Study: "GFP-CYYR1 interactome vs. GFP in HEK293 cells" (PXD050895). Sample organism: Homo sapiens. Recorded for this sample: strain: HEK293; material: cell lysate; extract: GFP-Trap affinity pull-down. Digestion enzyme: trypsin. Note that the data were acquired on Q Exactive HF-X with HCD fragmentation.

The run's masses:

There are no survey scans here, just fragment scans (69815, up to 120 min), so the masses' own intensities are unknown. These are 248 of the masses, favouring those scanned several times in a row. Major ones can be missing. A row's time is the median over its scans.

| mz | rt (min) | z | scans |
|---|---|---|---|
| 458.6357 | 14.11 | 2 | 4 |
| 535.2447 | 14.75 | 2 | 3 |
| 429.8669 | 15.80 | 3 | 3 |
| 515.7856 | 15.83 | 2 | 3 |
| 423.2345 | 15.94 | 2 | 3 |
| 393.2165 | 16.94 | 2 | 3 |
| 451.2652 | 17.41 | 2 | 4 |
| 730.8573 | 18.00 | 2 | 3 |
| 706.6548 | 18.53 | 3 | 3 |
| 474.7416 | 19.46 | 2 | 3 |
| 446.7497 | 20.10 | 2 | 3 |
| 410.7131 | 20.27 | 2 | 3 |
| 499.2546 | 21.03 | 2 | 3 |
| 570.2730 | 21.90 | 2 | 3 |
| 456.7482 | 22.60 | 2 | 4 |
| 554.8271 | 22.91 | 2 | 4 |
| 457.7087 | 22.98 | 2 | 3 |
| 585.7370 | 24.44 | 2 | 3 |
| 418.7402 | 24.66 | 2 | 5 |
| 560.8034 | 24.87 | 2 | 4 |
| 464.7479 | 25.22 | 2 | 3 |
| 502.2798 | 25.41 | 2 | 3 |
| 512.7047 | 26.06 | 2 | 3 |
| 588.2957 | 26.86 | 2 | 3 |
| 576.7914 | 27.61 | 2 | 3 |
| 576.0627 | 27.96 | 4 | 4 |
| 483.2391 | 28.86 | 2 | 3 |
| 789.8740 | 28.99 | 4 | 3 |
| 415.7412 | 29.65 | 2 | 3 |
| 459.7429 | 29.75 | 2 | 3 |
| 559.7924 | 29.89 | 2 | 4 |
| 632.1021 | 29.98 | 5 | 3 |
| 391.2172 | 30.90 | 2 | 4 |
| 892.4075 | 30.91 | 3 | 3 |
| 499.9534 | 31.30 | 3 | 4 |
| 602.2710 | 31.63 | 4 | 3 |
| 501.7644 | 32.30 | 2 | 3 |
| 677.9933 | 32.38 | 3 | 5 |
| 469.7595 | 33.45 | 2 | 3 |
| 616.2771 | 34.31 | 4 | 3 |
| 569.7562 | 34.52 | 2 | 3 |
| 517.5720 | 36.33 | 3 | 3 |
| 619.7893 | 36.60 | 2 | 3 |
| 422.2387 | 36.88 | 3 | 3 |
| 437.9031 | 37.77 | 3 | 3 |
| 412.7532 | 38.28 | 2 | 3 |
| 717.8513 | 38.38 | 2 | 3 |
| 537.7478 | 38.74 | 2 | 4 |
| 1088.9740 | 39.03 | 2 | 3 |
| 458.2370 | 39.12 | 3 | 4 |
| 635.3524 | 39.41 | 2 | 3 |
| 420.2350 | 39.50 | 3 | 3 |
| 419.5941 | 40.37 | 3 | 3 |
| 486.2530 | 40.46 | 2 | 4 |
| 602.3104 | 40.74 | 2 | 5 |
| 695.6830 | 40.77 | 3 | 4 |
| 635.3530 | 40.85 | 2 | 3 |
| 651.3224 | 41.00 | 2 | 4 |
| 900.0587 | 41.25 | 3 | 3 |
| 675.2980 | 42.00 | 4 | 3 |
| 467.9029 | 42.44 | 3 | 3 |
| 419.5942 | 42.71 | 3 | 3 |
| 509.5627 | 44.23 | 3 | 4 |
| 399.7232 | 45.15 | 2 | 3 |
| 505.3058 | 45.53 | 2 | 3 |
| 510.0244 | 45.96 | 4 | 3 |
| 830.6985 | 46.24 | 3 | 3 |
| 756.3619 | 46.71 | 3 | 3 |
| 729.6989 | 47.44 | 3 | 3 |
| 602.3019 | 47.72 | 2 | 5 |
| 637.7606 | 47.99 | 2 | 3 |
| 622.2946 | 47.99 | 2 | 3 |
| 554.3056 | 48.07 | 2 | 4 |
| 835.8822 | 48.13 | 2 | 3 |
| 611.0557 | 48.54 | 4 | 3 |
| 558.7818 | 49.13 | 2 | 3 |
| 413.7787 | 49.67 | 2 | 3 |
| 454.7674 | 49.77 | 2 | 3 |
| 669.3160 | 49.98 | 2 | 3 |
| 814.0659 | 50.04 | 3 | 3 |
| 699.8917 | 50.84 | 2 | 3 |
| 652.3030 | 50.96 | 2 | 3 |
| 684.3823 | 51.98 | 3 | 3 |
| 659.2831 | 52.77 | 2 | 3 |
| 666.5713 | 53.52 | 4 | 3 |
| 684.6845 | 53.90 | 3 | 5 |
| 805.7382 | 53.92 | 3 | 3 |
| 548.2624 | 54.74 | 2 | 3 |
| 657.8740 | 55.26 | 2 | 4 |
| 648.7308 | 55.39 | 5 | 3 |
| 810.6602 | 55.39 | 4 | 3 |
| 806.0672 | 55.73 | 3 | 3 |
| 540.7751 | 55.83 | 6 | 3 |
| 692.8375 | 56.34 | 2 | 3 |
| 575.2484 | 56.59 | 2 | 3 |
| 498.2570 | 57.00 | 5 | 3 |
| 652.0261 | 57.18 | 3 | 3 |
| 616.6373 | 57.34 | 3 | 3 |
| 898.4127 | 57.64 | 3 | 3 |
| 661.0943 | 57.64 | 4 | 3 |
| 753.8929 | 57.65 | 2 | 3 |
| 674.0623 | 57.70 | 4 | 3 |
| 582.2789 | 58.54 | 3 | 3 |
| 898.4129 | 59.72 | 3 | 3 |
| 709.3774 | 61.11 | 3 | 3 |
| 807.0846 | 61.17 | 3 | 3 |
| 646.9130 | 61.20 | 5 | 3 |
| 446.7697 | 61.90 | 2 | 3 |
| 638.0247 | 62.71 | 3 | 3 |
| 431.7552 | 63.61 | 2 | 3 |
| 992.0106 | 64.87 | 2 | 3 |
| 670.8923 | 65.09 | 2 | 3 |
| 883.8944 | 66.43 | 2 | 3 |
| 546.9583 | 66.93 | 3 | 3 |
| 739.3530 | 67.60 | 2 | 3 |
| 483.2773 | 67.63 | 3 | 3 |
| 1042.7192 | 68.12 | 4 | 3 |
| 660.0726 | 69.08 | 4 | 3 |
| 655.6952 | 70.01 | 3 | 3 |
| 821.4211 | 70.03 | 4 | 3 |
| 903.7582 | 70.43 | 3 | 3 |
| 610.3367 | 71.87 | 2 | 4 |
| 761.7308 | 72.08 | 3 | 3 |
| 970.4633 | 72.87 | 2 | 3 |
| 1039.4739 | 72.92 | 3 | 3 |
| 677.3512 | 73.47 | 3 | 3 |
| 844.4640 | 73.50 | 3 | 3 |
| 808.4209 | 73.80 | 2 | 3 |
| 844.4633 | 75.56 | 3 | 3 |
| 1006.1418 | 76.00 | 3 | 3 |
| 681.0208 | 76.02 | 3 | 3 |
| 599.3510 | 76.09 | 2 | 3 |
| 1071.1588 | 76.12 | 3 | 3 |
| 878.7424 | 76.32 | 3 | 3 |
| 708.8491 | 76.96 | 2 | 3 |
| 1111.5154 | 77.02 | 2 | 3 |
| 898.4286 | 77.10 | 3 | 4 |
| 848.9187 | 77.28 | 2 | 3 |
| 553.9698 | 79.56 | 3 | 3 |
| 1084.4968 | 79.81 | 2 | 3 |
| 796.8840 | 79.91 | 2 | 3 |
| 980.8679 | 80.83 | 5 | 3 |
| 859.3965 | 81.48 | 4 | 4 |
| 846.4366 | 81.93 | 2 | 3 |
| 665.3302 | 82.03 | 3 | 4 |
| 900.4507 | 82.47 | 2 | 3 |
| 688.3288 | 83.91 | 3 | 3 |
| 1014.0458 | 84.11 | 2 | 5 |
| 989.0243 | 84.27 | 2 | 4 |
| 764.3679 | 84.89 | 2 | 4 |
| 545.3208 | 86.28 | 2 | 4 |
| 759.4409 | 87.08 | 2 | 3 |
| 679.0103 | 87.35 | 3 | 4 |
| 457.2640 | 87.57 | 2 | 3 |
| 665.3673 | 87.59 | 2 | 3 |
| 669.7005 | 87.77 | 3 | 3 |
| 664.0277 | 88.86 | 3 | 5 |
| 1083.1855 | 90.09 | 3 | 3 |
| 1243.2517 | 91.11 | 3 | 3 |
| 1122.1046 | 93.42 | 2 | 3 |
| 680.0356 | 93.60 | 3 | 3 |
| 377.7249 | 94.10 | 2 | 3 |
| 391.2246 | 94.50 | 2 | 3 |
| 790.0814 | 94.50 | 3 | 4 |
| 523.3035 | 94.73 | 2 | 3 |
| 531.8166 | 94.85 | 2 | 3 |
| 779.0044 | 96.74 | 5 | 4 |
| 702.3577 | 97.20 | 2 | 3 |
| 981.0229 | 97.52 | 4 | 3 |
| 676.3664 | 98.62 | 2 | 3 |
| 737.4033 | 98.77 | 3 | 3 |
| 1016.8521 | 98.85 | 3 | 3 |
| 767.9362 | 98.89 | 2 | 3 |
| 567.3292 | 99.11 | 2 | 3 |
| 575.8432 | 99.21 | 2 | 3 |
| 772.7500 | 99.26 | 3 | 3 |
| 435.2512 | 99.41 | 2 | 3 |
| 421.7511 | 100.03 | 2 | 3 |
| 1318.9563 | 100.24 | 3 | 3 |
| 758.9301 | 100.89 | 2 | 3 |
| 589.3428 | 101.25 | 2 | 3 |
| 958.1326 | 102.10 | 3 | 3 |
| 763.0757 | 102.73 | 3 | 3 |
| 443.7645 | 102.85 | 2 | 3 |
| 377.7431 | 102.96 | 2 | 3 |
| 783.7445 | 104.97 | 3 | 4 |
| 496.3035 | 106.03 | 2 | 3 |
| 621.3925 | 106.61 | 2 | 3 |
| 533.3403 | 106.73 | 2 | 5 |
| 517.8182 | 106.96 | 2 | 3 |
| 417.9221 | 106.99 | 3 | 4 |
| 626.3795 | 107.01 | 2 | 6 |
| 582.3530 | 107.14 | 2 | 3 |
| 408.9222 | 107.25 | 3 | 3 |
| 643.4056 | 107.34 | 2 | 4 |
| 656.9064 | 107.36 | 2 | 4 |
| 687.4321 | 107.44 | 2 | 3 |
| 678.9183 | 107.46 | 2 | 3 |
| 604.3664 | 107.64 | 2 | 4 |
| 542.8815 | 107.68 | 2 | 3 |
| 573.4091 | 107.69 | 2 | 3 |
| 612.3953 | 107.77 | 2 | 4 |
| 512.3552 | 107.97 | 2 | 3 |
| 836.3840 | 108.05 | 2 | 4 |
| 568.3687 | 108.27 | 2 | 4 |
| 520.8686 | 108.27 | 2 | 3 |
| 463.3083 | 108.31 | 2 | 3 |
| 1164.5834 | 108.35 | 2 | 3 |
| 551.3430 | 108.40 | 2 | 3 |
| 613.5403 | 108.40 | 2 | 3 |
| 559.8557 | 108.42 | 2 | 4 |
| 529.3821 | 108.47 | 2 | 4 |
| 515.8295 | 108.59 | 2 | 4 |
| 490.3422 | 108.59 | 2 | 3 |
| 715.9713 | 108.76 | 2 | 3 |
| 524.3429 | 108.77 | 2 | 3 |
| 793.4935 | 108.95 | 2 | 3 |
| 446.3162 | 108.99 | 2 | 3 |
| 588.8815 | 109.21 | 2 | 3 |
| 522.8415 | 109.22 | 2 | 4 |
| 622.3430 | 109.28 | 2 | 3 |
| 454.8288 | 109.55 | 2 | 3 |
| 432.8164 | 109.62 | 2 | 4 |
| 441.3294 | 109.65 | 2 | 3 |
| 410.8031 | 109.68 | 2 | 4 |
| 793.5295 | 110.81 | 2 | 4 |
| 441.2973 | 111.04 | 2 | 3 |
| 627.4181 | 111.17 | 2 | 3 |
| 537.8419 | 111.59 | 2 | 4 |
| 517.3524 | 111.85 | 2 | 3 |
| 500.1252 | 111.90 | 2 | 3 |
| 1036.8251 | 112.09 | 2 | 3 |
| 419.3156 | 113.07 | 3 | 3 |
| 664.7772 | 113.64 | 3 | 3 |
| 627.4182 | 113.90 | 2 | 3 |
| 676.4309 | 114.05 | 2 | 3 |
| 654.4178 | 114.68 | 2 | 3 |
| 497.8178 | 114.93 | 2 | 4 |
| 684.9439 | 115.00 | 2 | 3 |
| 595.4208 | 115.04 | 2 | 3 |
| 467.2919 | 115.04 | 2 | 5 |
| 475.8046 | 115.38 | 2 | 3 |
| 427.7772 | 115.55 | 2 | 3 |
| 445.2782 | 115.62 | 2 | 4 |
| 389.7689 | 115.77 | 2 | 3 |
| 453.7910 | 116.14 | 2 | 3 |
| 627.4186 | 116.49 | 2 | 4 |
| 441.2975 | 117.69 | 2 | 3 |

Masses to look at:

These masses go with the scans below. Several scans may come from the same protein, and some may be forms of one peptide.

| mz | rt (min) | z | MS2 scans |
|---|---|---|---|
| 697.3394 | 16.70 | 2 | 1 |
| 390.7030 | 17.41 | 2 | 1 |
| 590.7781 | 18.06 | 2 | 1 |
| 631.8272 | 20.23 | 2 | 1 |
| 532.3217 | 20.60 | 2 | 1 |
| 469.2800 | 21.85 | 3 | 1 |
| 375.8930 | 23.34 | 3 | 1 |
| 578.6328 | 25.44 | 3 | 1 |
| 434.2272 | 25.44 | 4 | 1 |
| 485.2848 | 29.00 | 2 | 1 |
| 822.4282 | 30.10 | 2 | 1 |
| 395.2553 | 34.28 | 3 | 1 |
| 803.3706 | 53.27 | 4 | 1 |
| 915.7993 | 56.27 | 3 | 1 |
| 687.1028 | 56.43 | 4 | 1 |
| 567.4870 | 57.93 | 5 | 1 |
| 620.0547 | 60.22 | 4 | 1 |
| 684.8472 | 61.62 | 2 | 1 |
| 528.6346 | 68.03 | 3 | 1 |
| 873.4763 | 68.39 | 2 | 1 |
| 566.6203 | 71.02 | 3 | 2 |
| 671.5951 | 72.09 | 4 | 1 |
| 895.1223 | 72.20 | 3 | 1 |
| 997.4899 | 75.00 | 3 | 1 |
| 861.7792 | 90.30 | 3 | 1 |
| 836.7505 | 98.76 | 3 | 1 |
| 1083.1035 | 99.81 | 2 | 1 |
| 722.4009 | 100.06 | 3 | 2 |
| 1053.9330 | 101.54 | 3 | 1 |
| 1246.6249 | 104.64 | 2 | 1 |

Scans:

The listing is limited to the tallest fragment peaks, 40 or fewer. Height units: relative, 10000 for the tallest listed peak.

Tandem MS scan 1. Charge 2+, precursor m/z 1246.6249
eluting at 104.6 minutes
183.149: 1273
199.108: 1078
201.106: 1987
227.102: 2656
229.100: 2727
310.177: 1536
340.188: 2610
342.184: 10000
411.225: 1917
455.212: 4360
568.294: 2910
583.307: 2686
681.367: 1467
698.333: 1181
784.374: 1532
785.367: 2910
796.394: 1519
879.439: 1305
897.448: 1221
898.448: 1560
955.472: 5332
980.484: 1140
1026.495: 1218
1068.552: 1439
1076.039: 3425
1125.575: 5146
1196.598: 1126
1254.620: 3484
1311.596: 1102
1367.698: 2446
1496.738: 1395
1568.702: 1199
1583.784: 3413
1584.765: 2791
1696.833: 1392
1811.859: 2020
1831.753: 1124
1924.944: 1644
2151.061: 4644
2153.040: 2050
Possible identities:
* MPIPELDLSELEGLGLSDTATYK: near certain
Fragment annotation:
310.177 y2
411.225 y3
583.307 y5
698.333 y6
785.367 y7
898.448 y8
955.472 y9
1068.552 y10
1125.575 y11
1254.620 y12
1496.738 y14
1583.784 y15
1696.833 y16
1811.859 y17
1924.944 y18
2151.061 y20
1076.039 y20^2
229.100 b2
342.184 b3
681.367 b6
796.394 b7
1367.698 b12
897.448 y17-H2O^2
201.106 a2
199.108 internal PE-CO
227.102 internal PE
340.188 internal IPE
455.212 internal PELD
568.294 internal PELDL

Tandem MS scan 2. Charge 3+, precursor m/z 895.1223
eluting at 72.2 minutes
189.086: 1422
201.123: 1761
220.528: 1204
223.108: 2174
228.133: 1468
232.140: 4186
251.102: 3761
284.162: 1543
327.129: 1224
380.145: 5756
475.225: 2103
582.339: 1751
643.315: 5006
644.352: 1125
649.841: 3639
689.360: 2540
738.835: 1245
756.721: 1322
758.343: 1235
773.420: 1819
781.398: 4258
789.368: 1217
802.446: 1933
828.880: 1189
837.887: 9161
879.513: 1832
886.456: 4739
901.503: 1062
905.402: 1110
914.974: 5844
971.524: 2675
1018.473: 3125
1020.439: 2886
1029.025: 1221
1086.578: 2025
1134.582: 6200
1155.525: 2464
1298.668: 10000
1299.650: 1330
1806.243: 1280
Possible identities:
* TSLNPNDLGPLPPGWEERIHLDGR: very likely
Fragment annotation:
232.140 y2
781.398 y13^2
886.456 y15^2
914.974 y16^2
971.524 y17^2
1029.025 y18^2
1134.582 y20^2
189.086 b2
284.162 b3-H2O
1298.668 b13-H2O
1299.650 b13-NH3
327.129 internal PND

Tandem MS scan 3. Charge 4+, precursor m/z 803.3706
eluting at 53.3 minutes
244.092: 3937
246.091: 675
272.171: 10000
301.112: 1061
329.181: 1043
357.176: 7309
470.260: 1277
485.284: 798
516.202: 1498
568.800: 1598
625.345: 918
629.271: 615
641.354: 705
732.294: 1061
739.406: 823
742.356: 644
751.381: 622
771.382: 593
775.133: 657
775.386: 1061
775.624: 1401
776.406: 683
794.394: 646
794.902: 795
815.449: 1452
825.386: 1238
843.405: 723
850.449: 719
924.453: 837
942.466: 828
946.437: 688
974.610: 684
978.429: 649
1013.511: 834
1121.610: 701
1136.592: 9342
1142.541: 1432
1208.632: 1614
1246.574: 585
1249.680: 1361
Possible identities:
* AYHEQLTVAEITNACFEPANQM[Dioxidation]VKCDPR: long shot
* AYHEQLTVAEITNACFEPANQMVKC[Dioxidation]DPR: long shot
* AYHEQLTVAEITNAC[Dioxidation]FEPANQMVKCDPR: long shot
Localization is not certain.
Fragment annotation (top candidate):
272.171 y2
978.429 y17^2
629.271 b5
742.356 b6
843.405 b7
942.466 b8
1013.511 b9
771.382 b14^2
825.386 b7-H2O
924.453 b8-H2O
329.181 internal ITN

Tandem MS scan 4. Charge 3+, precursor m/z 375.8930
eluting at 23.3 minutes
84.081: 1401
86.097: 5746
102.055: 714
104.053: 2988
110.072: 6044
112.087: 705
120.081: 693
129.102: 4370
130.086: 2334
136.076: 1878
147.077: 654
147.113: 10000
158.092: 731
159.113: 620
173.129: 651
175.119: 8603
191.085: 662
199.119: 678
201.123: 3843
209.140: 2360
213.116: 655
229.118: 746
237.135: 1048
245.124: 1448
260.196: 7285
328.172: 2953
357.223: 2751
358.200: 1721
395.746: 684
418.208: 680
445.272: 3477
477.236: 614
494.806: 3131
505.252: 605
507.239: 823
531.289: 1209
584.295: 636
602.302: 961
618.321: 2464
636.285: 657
Possible identities:
* HVVFIAQRR: very likely
Fragment annotation:
175.119 y1
445.272 y7^2
494.806 y8^2
237.135 b2
158.092 y1-NH3
209.140 a2
86.097 L/I immonium
110.072 H immonium
112.087 R-NH3 immonium
120.081 F immonium

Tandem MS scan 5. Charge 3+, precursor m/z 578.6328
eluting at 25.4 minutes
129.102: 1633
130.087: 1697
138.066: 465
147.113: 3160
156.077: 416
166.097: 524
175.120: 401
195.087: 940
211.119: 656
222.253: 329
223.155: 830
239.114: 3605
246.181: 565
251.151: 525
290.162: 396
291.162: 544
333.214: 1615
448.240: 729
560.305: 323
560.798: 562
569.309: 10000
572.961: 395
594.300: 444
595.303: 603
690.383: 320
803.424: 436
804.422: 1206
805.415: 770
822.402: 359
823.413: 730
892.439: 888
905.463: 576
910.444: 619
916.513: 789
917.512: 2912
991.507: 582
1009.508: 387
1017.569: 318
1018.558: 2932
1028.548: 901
Possible identities:
* LHRNNIFEESYRR: very likely
Fragment annotation:
175.120 y1
291.162 y4^2
251.151 b2
448.240 b7^2
223.155 a2
572.961 precursor-NH3^3
Probable co-eluting peptide: HTLNQIDSVK (2+), giving y1 147.113, b2 239.114, y2 246.181, y3 333.214, b5 594.300, y7 803.424, y8 916.513

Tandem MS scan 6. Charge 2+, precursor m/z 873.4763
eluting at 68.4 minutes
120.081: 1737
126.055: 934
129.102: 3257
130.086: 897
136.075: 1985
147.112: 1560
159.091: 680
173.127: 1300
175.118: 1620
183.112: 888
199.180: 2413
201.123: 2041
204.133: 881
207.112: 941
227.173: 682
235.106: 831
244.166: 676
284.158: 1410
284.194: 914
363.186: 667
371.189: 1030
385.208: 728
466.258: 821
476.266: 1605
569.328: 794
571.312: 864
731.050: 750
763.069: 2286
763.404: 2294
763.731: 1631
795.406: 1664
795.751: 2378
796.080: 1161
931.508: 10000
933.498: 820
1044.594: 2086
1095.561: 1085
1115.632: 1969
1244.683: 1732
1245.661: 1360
Possible identities:
* VTTSLEALPTGTVLTDK: near certain
Fragment annotation:
147.112 y1
363.186 y3
476.266 y4
931.508 y9
466.258 y9^2
1044.594 y10
1115.632 y11
1244.683 y12
201.123 b2
129.102 y1-H2O
130.086 y1-NH3
183.112 b2-H2O
284.158 b3-H2O
371.189 b4-H2O
173.127 a2
569.328 internal PTGTVL

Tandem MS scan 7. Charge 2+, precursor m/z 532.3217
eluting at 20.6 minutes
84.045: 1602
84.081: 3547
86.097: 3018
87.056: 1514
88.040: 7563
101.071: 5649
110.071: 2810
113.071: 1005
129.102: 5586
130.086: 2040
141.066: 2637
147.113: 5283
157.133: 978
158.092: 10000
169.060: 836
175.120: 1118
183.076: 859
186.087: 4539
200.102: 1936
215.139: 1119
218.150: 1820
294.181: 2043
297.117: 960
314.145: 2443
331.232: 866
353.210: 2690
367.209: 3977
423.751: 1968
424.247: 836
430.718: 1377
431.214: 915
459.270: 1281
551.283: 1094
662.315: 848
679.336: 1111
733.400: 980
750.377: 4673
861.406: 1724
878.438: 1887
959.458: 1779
Possible identities:
* AGRTPLHLAK: very likely
Fragment annotation:
147.113 y1
218.150 y2
331.232 y3
367.209 b7^2
423.751 b8^2
459.270 b9^2
129.102 y1-H2O
130.086 y1-NH3
101.071 a2
84.081 K-NH3 immonium
86.097 L/I immonium
110.071 H immonium
Probable co-eluting peptide: NAQAQQEFK (2+), giving b2 186.087, y2 294.181, b3 314.145, y4 551.283, y5 679.336, y6 750.377, y7 878.438

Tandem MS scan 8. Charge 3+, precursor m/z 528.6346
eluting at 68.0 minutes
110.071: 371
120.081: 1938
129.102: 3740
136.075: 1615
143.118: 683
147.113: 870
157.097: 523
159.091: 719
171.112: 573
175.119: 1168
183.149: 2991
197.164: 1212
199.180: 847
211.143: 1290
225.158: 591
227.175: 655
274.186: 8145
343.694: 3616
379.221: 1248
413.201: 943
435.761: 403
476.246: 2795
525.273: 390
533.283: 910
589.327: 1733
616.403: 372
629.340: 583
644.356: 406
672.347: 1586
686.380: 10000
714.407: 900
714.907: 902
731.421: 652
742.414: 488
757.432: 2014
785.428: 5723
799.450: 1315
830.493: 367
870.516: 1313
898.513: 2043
Possible identities:
* GVPRDFILPISDVR: near certain
Fragment annotation:
175.119 y1
274.186 y2
476.246 y4
589.327 y5
686.380 y6
343.694 y6^2
714.407 y12^2
157.097 b2
525.273 b5
672.347 b6
785.428 b7
898.513 b8
129.102 a2
757.432 a7
870.516 a8
183.149 internal LP-CO
199.180 internal IL-CO
211.143 internal LP
227.175 internal IL
413.201 internal PISD
629.340 internal PRDFI
120.081 F immonium
714.907 y12^2+i

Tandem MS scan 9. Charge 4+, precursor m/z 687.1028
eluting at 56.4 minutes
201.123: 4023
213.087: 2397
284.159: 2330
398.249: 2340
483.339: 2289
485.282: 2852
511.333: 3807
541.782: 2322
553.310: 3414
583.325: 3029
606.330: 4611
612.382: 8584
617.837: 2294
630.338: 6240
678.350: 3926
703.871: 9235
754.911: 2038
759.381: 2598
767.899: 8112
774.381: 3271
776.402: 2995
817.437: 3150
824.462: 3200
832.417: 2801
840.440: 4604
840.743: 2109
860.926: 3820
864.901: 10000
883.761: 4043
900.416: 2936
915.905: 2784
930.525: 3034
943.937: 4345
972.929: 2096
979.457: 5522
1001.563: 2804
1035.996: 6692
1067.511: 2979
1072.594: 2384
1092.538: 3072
Possible identities:
* RLQITPDSNGEQFSSLIQREPSSR: very likely
Fragment annotation:
630.338 y11^2
703.871 y12^2
767.899 y13^2
832.417 y14^2
860.926 y15^2
1067.511 y19^2
398.249 b3
511.333 b4
612.382 b5
824.462 b7
541.782 b10^2
759.381 y13-NH3^2
483.339 a4

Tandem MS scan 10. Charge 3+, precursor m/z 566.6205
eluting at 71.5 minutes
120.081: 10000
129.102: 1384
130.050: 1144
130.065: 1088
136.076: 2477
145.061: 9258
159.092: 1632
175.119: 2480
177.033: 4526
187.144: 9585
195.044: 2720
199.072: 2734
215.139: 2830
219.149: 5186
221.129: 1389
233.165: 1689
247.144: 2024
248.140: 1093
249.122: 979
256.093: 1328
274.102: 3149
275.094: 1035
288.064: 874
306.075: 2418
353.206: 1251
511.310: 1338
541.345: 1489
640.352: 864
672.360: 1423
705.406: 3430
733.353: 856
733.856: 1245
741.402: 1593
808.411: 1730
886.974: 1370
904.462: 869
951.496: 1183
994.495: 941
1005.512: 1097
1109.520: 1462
Possible identities:
* TIQFVDWCPTGFKVG: likely
Fragment annotation:
705.406 y7
353.206 y7^2
808.411 y8
994.495 y9
1109.520 y10
215.139 b2
733.353 y13-H2O^2
733.856 y13-NH3^2
187.144 a2
120.081 F immonium
159.092 W immonium

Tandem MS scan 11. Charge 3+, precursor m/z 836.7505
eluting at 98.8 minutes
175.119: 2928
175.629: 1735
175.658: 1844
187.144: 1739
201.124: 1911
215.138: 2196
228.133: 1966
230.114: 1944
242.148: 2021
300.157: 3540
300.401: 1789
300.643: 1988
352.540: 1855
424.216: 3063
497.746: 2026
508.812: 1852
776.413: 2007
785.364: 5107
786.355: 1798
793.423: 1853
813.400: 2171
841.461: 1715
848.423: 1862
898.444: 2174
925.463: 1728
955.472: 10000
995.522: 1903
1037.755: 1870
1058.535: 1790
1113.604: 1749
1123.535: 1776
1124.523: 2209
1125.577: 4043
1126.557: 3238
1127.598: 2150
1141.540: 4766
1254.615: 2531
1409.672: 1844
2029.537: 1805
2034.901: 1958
Compared with scan 1, the neutral mass is about 15.99 Da heavier. Recurring here: that scan's y7, y8, y9 and y11.
Possible identities:
* M[Oxidation]PIPELDLSELEGLGLSDTATYK: very likely
Fragment annotation:
785.364 y7
898.444 y8
955.472 y9
1125.577 y11
925.463 b8
1141.540 b10
1254.615 b11
1123.535 b10-H2O
228.133 internal GLG

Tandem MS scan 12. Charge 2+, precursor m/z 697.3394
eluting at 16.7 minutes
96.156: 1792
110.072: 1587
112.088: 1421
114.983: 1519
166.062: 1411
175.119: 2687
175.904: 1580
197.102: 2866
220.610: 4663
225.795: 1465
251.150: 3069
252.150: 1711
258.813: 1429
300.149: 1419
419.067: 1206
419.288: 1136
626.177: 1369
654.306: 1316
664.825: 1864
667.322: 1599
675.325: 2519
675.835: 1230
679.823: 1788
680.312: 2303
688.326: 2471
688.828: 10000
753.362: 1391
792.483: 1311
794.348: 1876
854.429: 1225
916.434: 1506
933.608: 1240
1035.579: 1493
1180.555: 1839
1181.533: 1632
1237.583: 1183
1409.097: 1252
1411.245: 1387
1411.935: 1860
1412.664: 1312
Possible identities:
* GRTYYVNHNNR: near certain
Fragment annotation:
175.119 y1
654.306 y5
753.362 y6
916.434 y7
1180.555 y9
854.429 b7
197.102 b2-NH3
688.326 precursor-H2O^2
688.828 precursor-NH3^2
110.072 H immonium
112.088 R-NH3 immonium

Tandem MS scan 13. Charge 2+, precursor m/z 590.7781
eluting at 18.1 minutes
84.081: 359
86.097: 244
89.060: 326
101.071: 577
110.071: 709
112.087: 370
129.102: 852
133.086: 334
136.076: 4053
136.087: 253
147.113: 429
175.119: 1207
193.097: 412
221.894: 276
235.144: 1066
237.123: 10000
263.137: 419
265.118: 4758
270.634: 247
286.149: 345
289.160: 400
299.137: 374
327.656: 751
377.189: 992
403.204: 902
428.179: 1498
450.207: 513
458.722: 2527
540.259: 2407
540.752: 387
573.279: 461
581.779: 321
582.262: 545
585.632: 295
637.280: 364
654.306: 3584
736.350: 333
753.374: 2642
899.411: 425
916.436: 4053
Relative to scan 12, this peptide measures about 213.12 Da lighter. Shared peaks include scan 12's y1, y5, y6 and y7.
Possible identities:
* TYYVNHNNR: near certain
Fragment annotation:
175.119 y1
289.160 y2
403.204 y3
540.259 y4
270.634 y4^2
654.306 y5
327.656 y5^2
753.374 y6
377.189 y6^2
916.436 y7
458.722 y7^2
265.118 b2
428.179 b3
637.280 y5-NH3
736.350 y6-NH3
899.411 y7-NH3
450.207 y7-NH3^2
237.123 a2
581.779 precursor-H2O^2
582.262 precursor-NH3^2
235.144 internal YV-CO
263.137 internal YV
110.071 H immonium
112.087 R-NH3 immonium
136.076 Y immonium

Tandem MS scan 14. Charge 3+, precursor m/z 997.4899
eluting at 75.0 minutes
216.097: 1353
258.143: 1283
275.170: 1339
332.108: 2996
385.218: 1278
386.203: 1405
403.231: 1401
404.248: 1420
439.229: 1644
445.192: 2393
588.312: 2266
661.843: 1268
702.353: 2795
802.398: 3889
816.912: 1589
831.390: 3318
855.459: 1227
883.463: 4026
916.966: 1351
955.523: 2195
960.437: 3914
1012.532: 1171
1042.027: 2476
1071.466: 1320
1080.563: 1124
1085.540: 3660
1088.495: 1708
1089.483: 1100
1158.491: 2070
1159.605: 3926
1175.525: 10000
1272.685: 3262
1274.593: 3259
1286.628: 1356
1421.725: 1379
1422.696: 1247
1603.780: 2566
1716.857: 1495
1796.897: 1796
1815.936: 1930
Possible identities:
* LLDSLRQEGFLTDDLVSQEENGQQQK: near certain
Fragment annotation:
275.170 y2
403.231 y3
588.312 y5
702.353 y6
831.390 y7
960.437 y8
1088.495 y9
1175.525 y10
1274.593 y11
955.523 b8
1012.532 b9
1159.605 b10
1272.685 b11
1603.780 b14
802.398 b14^2
1716.857 b15
1815.936 b16
1080.563 b19^2
1422.696 b25^2
258.143 y2-NH3
385.218 y3-H2O
386.203 y3-NH3
1071.466 y9-NH3
1158.491 y10-NH3
216.097 internal SQ
332.108 internal TDD
445.192 internal LTDD

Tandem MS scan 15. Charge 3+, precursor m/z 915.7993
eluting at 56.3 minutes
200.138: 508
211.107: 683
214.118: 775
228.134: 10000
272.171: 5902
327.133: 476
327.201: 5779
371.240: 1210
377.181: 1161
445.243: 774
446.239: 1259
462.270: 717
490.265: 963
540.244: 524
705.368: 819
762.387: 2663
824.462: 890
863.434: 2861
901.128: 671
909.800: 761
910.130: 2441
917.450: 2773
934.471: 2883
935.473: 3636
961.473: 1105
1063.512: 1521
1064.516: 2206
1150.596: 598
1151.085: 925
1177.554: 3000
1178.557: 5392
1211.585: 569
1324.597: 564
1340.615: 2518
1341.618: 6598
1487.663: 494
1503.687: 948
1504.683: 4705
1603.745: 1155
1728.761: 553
Possible identities:
* RLQITPDSNGEQFSSLIQREPSSR: toss-up
Fragment annotation:
446.239 y4
961.473 y17^2
824.462 b7
1211.585 b11
1150.596 b20^2
935.473 b17-NH3^2
909.800 precursor-H2O^3
910.130 precursor-NH3^3
Probable co-eluting peptide: INVYYNEATGGNYVPR (2+), giving b2 228.134, y2 272.171, b3 327.201, y3 371.240, b4 490.265, y6 705.368, y7 762.387, y8 863.434, y9 934.471, y10 1063.512, y11 1177.554, y13 1503.687

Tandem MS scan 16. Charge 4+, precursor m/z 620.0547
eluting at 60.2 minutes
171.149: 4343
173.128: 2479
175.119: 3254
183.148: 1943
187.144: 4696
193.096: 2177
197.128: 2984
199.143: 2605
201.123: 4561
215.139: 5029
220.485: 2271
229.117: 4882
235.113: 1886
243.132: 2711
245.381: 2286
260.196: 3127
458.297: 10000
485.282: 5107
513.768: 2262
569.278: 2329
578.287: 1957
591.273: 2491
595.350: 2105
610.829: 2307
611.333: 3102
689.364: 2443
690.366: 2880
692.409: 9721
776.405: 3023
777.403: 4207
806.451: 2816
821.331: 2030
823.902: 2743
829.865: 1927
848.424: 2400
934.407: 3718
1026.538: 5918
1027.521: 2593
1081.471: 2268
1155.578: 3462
Possible identities:
* IDDFKAEDFQIEGYNPHPTIK: near certain
Fragment annotation:
260.196 y2
458.297 y4
595.350 y5
692.409 y6
806.451 y7
1026.538 y9
513.768 y9^2
1155.578 y10
578.287 y10^2
229.117 b2
934.407 b8
1081.471 b9
569.278 y10-H2O^2
201.123 a2
187.144 internal TI-CO
197.128 internal TI-H2O
215.139 internal TI
243.132 internal IE

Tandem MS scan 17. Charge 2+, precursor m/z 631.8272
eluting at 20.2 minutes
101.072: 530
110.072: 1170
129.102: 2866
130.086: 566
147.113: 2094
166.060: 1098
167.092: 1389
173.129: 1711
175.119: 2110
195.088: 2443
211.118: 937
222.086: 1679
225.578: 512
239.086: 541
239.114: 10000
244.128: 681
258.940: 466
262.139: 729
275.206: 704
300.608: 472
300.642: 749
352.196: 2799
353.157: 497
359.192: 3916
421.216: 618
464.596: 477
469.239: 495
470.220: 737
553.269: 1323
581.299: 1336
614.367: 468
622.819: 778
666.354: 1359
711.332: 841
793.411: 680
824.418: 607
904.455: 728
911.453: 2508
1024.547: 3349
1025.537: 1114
Possible identities:
* THLSLSHQPDK: near certain
Fragment annotation:
147.113 y1
262.139 y2
359.192 y3
711.332 y6
824.418 y7
911.453 y8
1024.547 y9
581.299 y10^2
239.114 b2
352.196 b3
904.455 b8
129.102 y1-H2O
130.086 y1-NH3
244.128 y2-H2O
469.239 y4-H2O
470.220 y4-NH3
421.216 b4-H2O
211.118 a2
622.819 precursor-H2O^2
353.157 internal SHQ
101.072 Q immonium
110.072 H immonium

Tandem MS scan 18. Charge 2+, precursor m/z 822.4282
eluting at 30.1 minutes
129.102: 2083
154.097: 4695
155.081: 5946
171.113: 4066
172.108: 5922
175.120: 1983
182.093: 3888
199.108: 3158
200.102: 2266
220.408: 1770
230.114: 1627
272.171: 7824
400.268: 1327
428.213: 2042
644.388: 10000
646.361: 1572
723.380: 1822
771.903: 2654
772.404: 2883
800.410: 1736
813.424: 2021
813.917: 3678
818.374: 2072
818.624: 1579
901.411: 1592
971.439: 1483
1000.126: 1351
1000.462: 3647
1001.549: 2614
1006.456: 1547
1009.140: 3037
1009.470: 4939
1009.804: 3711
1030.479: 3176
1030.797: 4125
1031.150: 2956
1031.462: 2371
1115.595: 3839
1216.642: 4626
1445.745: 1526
Possible identities:
* TPTQTNGSNVPFKPR: near certain
Fragment annotation:
175.120 y1
272.171 y2
400.268 y3
644.388 y5
1001.549 y9
1115.595 y10
1216.642 y11
1445.745 y13
723.380 y13^2
771.903 y14^2
199.108 b2
428.213 b4
901.411 b9
1000.462 b10
171.113 a2
813.424 precursor-H2O^2
813.917 precursor-NH3^2
230.114 internal TQ
772.404 y14^2+i

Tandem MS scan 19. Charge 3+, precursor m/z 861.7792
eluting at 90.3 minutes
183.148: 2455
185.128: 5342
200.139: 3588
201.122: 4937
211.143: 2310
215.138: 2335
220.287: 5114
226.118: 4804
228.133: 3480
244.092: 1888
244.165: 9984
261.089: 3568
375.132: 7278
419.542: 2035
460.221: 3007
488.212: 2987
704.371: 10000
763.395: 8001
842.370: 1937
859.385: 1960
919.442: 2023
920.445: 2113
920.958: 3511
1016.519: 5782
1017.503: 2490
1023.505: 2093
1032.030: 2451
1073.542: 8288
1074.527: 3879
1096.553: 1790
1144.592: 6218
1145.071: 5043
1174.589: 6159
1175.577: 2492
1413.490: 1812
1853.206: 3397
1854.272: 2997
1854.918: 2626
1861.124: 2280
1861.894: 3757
Possible identities:
* MENILSGNPLLNLTGPSQPQANFK: very likely
Fragment annotation:
704.371 y6
1016.519 y9
1073.542 y10
1174.589 y11
261.089 b2
375.132 b3
488.212 b4
859.385 b8
842.370 b8-NH3
460.221 a4

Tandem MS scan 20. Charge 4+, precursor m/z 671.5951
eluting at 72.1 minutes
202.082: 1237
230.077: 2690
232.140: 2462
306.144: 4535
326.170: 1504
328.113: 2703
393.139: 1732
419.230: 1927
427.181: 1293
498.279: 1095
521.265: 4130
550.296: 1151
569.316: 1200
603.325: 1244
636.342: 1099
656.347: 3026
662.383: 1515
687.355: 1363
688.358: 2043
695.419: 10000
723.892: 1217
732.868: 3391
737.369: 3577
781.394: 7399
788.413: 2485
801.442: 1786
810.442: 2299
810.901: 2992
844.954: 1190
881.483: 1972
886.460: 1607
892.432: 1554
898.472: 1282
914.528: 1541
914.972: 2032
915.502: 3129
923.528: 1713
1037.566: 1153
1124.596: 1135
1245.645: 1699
Same neutral mass as scan 2, at another charge and at about the same time. Recurring here: that scan's y2, y13^2, y15^2 and y16^2.
Possible identities:
* TSLNPNDLGPLPPGWEERIHLDGR: very likely
Fragment annotation:
232.140 y2
732.868 y12^2
781.394 y13^2
521.265 y13^3
886.460 y15^2
914.972 y16^2

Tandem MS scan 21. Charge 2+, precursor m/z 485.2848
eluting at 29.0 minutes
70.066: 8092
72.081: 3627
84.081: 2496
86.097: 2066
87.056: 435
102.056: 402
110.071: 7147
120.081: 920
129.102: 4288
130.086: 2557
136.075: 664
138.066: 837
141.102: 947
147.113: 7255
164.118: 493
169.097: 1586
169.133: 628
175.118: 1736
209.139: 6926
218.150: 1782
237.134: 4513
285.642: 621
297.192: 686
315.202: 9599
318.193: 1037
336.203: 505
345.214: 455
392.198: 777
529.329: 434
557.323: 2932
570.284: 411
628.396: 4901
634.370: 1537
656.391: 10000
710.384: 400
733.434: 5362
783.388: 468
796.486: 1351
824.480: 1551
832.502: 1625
Possible identities:
* HVVFIAQR: near certain
Fragment annotation:
175.118 y1
634.370 y5
733.434 y6
832.502 y7
237.134 b2
336.203 b3
318.193 b3-H2O
209.139 a2
72.081 V immonium
86.097 L/I immonium
110.071 H immonium
120.081 F immonium
Probable co-eluting peptide: RVMGLVPAK (2+), giving y1 147.113, y2 218.150, y3 315.202, b5 557.323, b6 656.391, b8 824.480

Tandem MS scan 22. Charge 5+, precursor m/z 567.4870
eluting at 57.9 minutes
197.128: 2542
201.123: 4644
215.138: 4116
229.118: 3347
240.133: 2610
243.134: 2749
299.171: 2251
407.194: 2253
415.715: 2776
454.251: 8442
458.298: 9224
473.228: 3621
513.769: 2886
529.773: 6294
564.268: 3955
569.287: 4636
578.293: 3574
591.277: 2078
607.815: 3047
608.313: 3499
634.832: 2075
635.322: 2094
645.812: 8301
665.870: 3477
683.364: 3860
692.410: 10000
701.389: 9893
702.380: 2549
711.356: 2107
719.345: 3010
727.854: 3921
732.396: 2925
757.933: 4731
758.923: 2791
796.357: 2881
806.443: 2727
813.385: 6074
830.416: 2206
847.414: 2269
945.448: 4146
Compared with scan 16, this peptide measures about 356.21 Da heavier. Recurring here: scan 16's y4, y6, y7, y9^2 and y10^2.
Possible identities:
* VEKIDDFKAEDFQIEGYNPHPTIK: very likely
Fragment annotation:
458.298 y4
692.410 y6
806.443 y7
513.769 y9^2
578.293 y10^2
634.832 y11^2
229.118 b2
847.414 b7
645.812 b11^2
719.345 b12^2
569.287 y10-H2O^2
201.123 a2

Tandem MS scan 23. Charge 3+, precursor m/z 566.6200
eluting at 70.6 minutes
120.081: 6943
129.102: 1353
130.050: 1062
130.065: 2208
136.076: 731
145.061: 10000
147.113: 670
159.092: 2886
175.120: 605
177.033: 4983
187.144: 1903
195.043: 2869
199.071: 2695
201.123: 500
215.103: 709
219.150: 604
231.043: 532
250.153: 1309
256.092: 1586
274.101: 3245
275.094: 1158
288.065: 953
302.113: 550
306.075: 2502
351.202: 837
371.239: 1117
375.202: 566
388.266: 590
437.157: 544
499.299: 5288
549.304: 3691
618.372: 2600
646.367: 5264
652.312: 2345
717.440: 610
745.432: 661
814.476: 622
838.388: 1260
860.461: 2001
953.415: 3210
Possible identities:
* RTIQFVDWCPTGFK: near certain
Fragment annotation:
147.113 y1
351.202 y3
549.304 y5
652.312 y6
838.388 y7
953.415 y8
371.239 b3
499.299 b4
250.153 b4^2
646.367 b5
745.432 b6
860.461 b7
129.102 y1-H2O
618.372 a5
717.440 a6
215.103 internal VD
302.113 internal DW
375.202 internal QFV
120.081 F immonium
159.092 W immonium

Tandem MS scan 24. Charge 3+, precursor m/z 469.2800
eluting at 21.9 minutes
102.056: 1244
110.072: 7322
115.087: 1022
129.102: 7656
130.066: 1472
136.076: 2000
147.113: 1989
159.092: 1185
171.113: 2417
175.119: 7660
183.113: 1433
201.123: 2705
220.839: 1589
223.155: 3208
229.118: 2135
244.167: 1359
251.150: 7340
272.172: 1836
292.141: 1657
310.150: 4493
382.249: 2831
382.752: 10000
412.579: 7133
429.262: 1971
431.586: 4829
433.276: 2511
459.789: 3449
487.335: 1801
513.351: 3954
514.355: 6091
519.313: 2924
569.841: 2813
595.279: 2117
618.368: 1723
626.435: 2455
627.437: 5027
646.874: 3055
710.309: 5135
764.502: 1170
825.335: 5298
Possible identities:
* LGPTGKEVHALKR: near certain
Fragment annotation:
175.119 y1
487.335 y4
244.167 y4^2
519.313 y9^2
569.841 y10^2
618.368 y11^2
412.579 y11^3
646.874 y12^2
431.586 y12^3
171.113 b2
102.056 E immonium
110.072 H immonium

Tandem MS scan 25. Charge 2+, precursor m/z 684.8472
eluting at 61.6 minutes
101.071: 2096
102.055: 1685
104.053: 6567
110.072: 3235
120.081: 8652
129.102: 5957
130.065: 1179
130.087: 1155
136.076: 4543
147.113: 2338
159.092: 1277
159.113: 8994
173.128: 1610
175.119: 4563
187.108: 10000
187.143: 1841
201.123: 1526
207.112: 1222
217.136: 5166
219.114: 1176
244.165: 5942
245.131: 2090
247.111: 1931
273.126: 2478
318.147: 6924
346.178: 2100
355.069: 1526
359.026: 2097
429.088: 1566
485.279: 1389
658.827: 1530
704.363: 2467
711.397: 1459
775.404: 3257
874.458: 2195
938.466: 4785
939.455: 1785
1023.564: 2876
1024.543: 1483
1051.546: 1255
Possible identities:
* SVMLYAAEM[Oxidation]IPK: near certain
Fragment annotation:
147.113 y1
244.165 y2
704.363 y6
775.404 y7
938.466 y8
1051.546 y9
187.108 b2
318.147 b3
129.102 y1-H2O
130.087 y1-NH3
159.113 a2
217.136 internal ML-CO
245.131 internal ML
102.055 E immonium
104.053 M immonium
136.076 Y immonium

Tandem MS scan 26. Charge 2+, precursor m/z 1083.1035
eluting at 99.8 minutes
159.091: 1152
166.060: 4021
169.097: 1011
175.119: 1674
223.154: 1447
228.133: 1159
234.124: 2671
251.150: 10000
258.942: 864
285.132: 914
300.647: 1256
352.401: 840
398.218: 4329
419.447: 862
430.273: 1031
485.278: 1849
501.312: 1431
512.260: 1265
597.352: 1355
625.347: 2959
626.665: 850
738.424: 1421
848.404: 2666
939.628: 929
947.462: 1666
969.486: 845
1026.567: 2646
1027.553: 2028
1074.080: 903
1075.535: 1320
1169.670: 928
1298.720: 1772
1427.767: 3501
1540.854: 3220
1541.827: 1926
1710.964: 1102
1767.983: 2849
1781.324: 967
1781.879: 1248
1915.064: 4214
Possible identities:
* IHFGGLIEEDDVILLAAALR: near certain
Fragment annotation:
175.119 y1
430.273 y4
501.312 y5
939.628 y9
1169.670 y11
1298.720 y12
1427.767 y13
1540.854 y14
1710.964 y16
1767.983 y17
1915.064 y18
1026.567 y19^2
251.150 b2
398.218 b3
512.260 b5
625.347 b6
738.424 b7
223.154 a2
597.352 a6
1074.080 precursor-H2O^2
228.133 internal GGL
285.132 internal HF

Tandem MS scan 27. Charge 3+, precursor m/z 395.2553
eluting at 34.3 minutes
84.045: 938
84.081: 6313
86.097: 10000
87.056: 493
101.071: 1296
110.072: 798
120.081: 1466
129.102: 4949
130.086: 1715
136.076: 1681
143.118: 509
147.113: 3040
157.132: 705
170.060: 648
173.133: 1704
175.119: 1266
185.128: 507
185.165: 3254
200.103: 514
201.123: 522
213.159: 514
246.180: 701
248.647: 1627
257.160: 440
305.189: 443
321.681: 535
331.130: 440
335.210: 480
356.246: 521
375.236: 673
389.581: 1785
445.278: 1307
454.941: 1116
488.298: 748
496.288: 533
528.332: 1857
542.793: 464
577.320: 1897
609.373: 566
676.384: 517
Possible identities:
* KIRDILAQVK: near certain
Fragment annotation:
147.113 y1
246.180 y2
445.278 y4
528.332 y9^2
257.160 b4^2
129.102 y1-H2O
130.086 y1-NH3
496.288 b4-NH3
248.647 b4-NH3^2
609.373 b5-NH3
305.189 b5-NH3^2
389.581 precursor-NH3^3
157.132 internal LA-CO
185.128 internal LA
200.103 internal AQ
84.045 Q-NH3 immonium
84.081 K-NH3 immonium
86.097 L/I immonium
101.071 Q immonium

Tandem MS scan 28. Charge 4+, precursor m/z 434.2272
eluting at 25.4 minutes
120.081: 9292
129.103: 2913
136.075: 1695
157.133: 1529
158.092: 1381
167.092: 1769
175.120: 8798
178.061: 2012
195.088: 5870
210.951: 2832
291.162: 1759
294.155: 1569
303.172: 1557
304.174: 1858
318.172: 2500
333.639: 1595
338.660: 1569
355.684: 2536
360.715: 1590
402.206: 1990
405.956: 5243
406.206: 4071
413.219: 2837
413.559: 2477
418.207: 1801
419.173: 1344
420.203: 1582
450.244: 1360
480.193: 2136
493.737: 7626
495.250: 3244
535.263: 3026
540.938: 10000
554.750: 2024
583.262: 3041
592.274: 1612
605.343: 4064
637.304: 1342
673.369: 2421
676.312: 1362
Possible identities:
* LHRNNIFEESYRR: near certain
Fragment annotation:
175.120 y1
291.162 y4^2
355.684 y5^2
420.203 y6^2
493.737 y7^2
495.250 y11^3
540.938 y12^3
405.956 y12^4
318.172 b5^2
158.092 y1-NH3
120.081 F immonium
136.075 Y immonium
406.206 y12^4+i

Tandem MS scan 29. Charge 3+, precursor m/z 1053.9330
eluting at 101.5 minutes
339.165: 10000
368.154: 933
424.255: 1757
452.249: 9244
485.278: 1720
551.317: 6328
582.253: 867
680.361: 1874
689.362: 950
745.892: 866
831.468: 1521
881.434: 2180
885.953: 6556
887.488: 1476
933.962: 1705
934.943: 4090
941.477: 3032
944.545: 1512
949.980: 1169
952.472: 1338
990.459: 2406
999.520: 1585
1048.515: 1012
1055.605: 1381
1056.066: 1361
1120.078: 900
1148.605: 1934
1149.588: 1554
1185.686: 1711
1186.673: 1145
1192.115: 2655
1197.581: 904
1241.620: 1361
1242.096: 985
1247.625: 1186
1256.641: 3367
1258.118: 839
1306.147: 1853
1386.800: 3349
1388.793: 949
Possible identities:
* [Gln->pyro-Glu]-QQQVDIPLRLLVPTQYVGAIIGKEGATIR: toss-up
Fragment annotation:
831.468 y8
944.545 y9
1185.686 y12
887.488 y17^2
368.154 b3
582.253 b5
1386.800 b12

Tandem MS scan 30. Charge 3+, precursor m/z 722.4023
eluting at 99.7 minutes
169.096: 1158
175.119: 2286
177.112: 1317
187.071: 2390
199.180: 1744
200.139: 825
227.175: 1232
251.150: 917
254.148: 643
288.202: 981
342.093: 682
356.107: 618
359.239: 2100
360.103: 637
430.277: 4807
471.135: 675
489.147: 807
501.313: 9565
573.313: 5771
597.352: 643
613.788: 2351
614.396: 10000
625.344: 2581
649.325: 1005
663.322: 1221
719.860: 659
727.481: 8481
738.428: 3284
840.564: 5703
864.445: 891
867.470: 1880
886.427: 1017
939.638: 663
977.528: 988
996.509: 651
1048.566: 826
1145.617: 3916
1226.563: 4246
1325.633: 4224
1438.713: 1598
Same neutral mass as scan 26, at another charge and at about the same time. Shared peaks include scan 26's b2, b6, b7, y1, y4, y5 and y9.
Possible identities:
* IHFGGLIEEDDVILLAAALR: near certain
Fragment annotation:
175.119 y1
288.202 y2
359.239 y3
430.277 y4
501.313 y5
614.396 y6
727.481 y7
840.564 y8
939.638 y9
251.150 b2
625.344 b6
738.428 b7
867.470 b8
996.509 b9
1226.563 b11
613.788 b11^2
1325.633 b12
663.322 b12^2
1438.713 b13
719.860 b13^2
597.352 a6
199.180 internal LI-CO
227.175 internal LI
342.093 internal EDD-H2O
360.103 internal EDD
489.147 internal EEDD

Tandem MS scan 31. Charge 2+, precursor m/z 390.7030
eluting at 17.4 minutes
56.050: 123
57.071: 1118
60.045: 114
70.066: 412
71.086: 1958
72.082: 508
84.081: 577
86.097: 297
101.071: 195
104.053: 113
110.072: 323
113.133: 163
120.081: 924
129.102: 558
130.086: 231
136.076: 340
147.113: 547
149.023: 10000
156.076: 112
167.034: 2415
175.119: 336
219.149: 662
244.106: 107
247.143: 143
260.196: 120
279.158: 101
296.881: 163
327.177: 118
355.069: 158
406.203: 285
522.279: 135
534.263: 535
Possible identities:
* FVQSSGR: toss-up
Fragment annotation:
175.119 y1
406.203 y4
534.263 y5
247.143 b2
219.149 a2
60.045 S immonium
72.082 V immonium
101.071 Q immonium
120.081 F immonium

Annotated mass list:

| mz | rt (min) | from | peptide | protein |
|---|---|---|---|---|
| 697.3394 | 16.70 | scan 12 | GRTYYVNHNNR | NEDD4L |
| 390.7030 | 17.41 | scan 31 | FVQSSGR (uncertain) | - |
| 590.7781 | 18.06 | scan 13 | TYYVNHNNR | NEDD4L |
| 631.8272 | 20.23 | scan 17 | THLSLSHQPDK | MTHFD1L |
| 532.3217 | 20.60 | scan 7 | AGRTPLHLAK | ANKRD54 |
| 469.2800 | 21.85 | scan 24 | LGPTGKEVHALKR | ANKRD54 |
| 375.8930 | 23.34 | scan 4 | HVVFIAQRR | RPS7 |
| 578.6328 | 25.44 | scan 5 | LHRNNIFEESYRR | NEDD4L |
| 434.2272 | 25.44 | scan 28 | LHRNNIFEESYRR | NEDD4L |
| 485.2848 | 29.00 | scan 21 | HVVFIAQR | RPS7 |
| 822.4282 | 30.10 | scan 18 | TPTQTNGSNVPFKPR | GTF2I |
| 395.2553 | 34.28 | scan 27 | KIRDILAQVK | IGF2BP1 |
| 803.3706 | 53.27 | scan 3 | AYHEQLTVAEITNACFEPANQM[Dioxidation]VKCDPR (only a guess) | TUBA1C, if the peptide is right |
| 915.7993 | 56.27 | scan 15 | RLQITPDSNGEQFSSLIQREPSSR (uncertain) | NEDD4L, if the peptide is right |
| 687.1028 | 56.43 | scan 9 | RLQITPDSNGEQFSSLIQREPSSR | NEDD4L |
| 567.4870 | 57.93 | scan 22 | VEKIDDFKAEDFQIEGYNPHPTIK | TYMS |
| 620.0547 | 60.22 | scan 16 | IDDFKAEDFQIEGYNPHPTIK | TYMS |
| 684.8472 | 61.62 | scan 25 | SVMLYAAEM[Oxidation]IPK | SRP19 |
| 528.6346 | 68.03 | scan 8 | GVPRDFILPISDVR | MTHFD1L |
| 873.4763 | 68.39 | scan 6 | VTTSLEALPTGTVLTDK | VRK3 |
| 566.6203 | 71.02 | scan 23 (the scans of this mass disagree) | RTIQFVDWCPTGFK | TUBA1A (or a close relative) |
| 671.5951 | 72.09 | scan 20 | TSLNPNDLGPLPPGWEERIHLDGR | NEDD4L |
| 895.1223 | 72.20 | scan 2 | TSLNPNDLGPLPPGWEERIHLDGR | NEDD4L |
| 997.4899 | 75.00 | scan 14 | LLDSLRQEGFLTDDLVSQEENGQQQK | POLL |
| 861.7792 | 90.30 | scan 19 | MENILSGNPLLNLTGPSQPQANFK | CWC15 |
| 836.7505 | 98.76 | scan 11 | M[Oxidation]PIPELDLSELEGLGLSDTATYK | MLLT11 |
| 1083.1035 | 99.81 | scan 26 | IHFGGLIEEDDVILLAAALR | MTHFD1L |
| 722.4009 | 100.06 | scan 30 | IHFGGLIEEDDVILLAAALR | MTHFD1L |
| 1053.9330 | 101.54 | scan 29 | [Gln->pyro-Glu]-QQQVDIPLRLLVPTQYVGAIIGKEGATIR (uncertain) | IGF2BP1, if the peptide is right |
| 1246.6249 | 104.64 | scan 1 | MPIPELDLSELEGLGLSDTATYK | MLLT11 |

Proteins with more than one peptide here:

- Scans 2, 5, 9, 12, 13, 20 and 28: 5 peptides of E3 ubiquitin-protein ligase NEDD4-like (NEDD4L, Q96PU5). These scans cover residues 207-217, 314-337, 540-563 and 622-634 of its 975 residues. Scan 15 may belong here too.
- Scans 4 and 21: 2 peptides of Small ribosomal subunit protein eS7 (RPS7, P62081). These scans cover residues 91-99 of its 194 residues.
- Scans 7 and 24: 2 peptides of Ankyrin repeat domain-containing protein 54 (ANKRD54, Q6NXT1). These scans cover residues 101-113 and 208-217 of its 300 residues.
- Scans 8, 17, 26 and 30: 3 peptides of Monofunctional C1-tetrahydrofolate synthase, mitochondrial (MTHFD1L, Q6UB35). These scans cover residues 307-326, 910-920 and 922-935 of its 978 residues.
- Scans 16 and 22: 2 peptides of Thymidylate synthase (TYMS, P04818). These scans cover residues 285-308 of its 313 residues.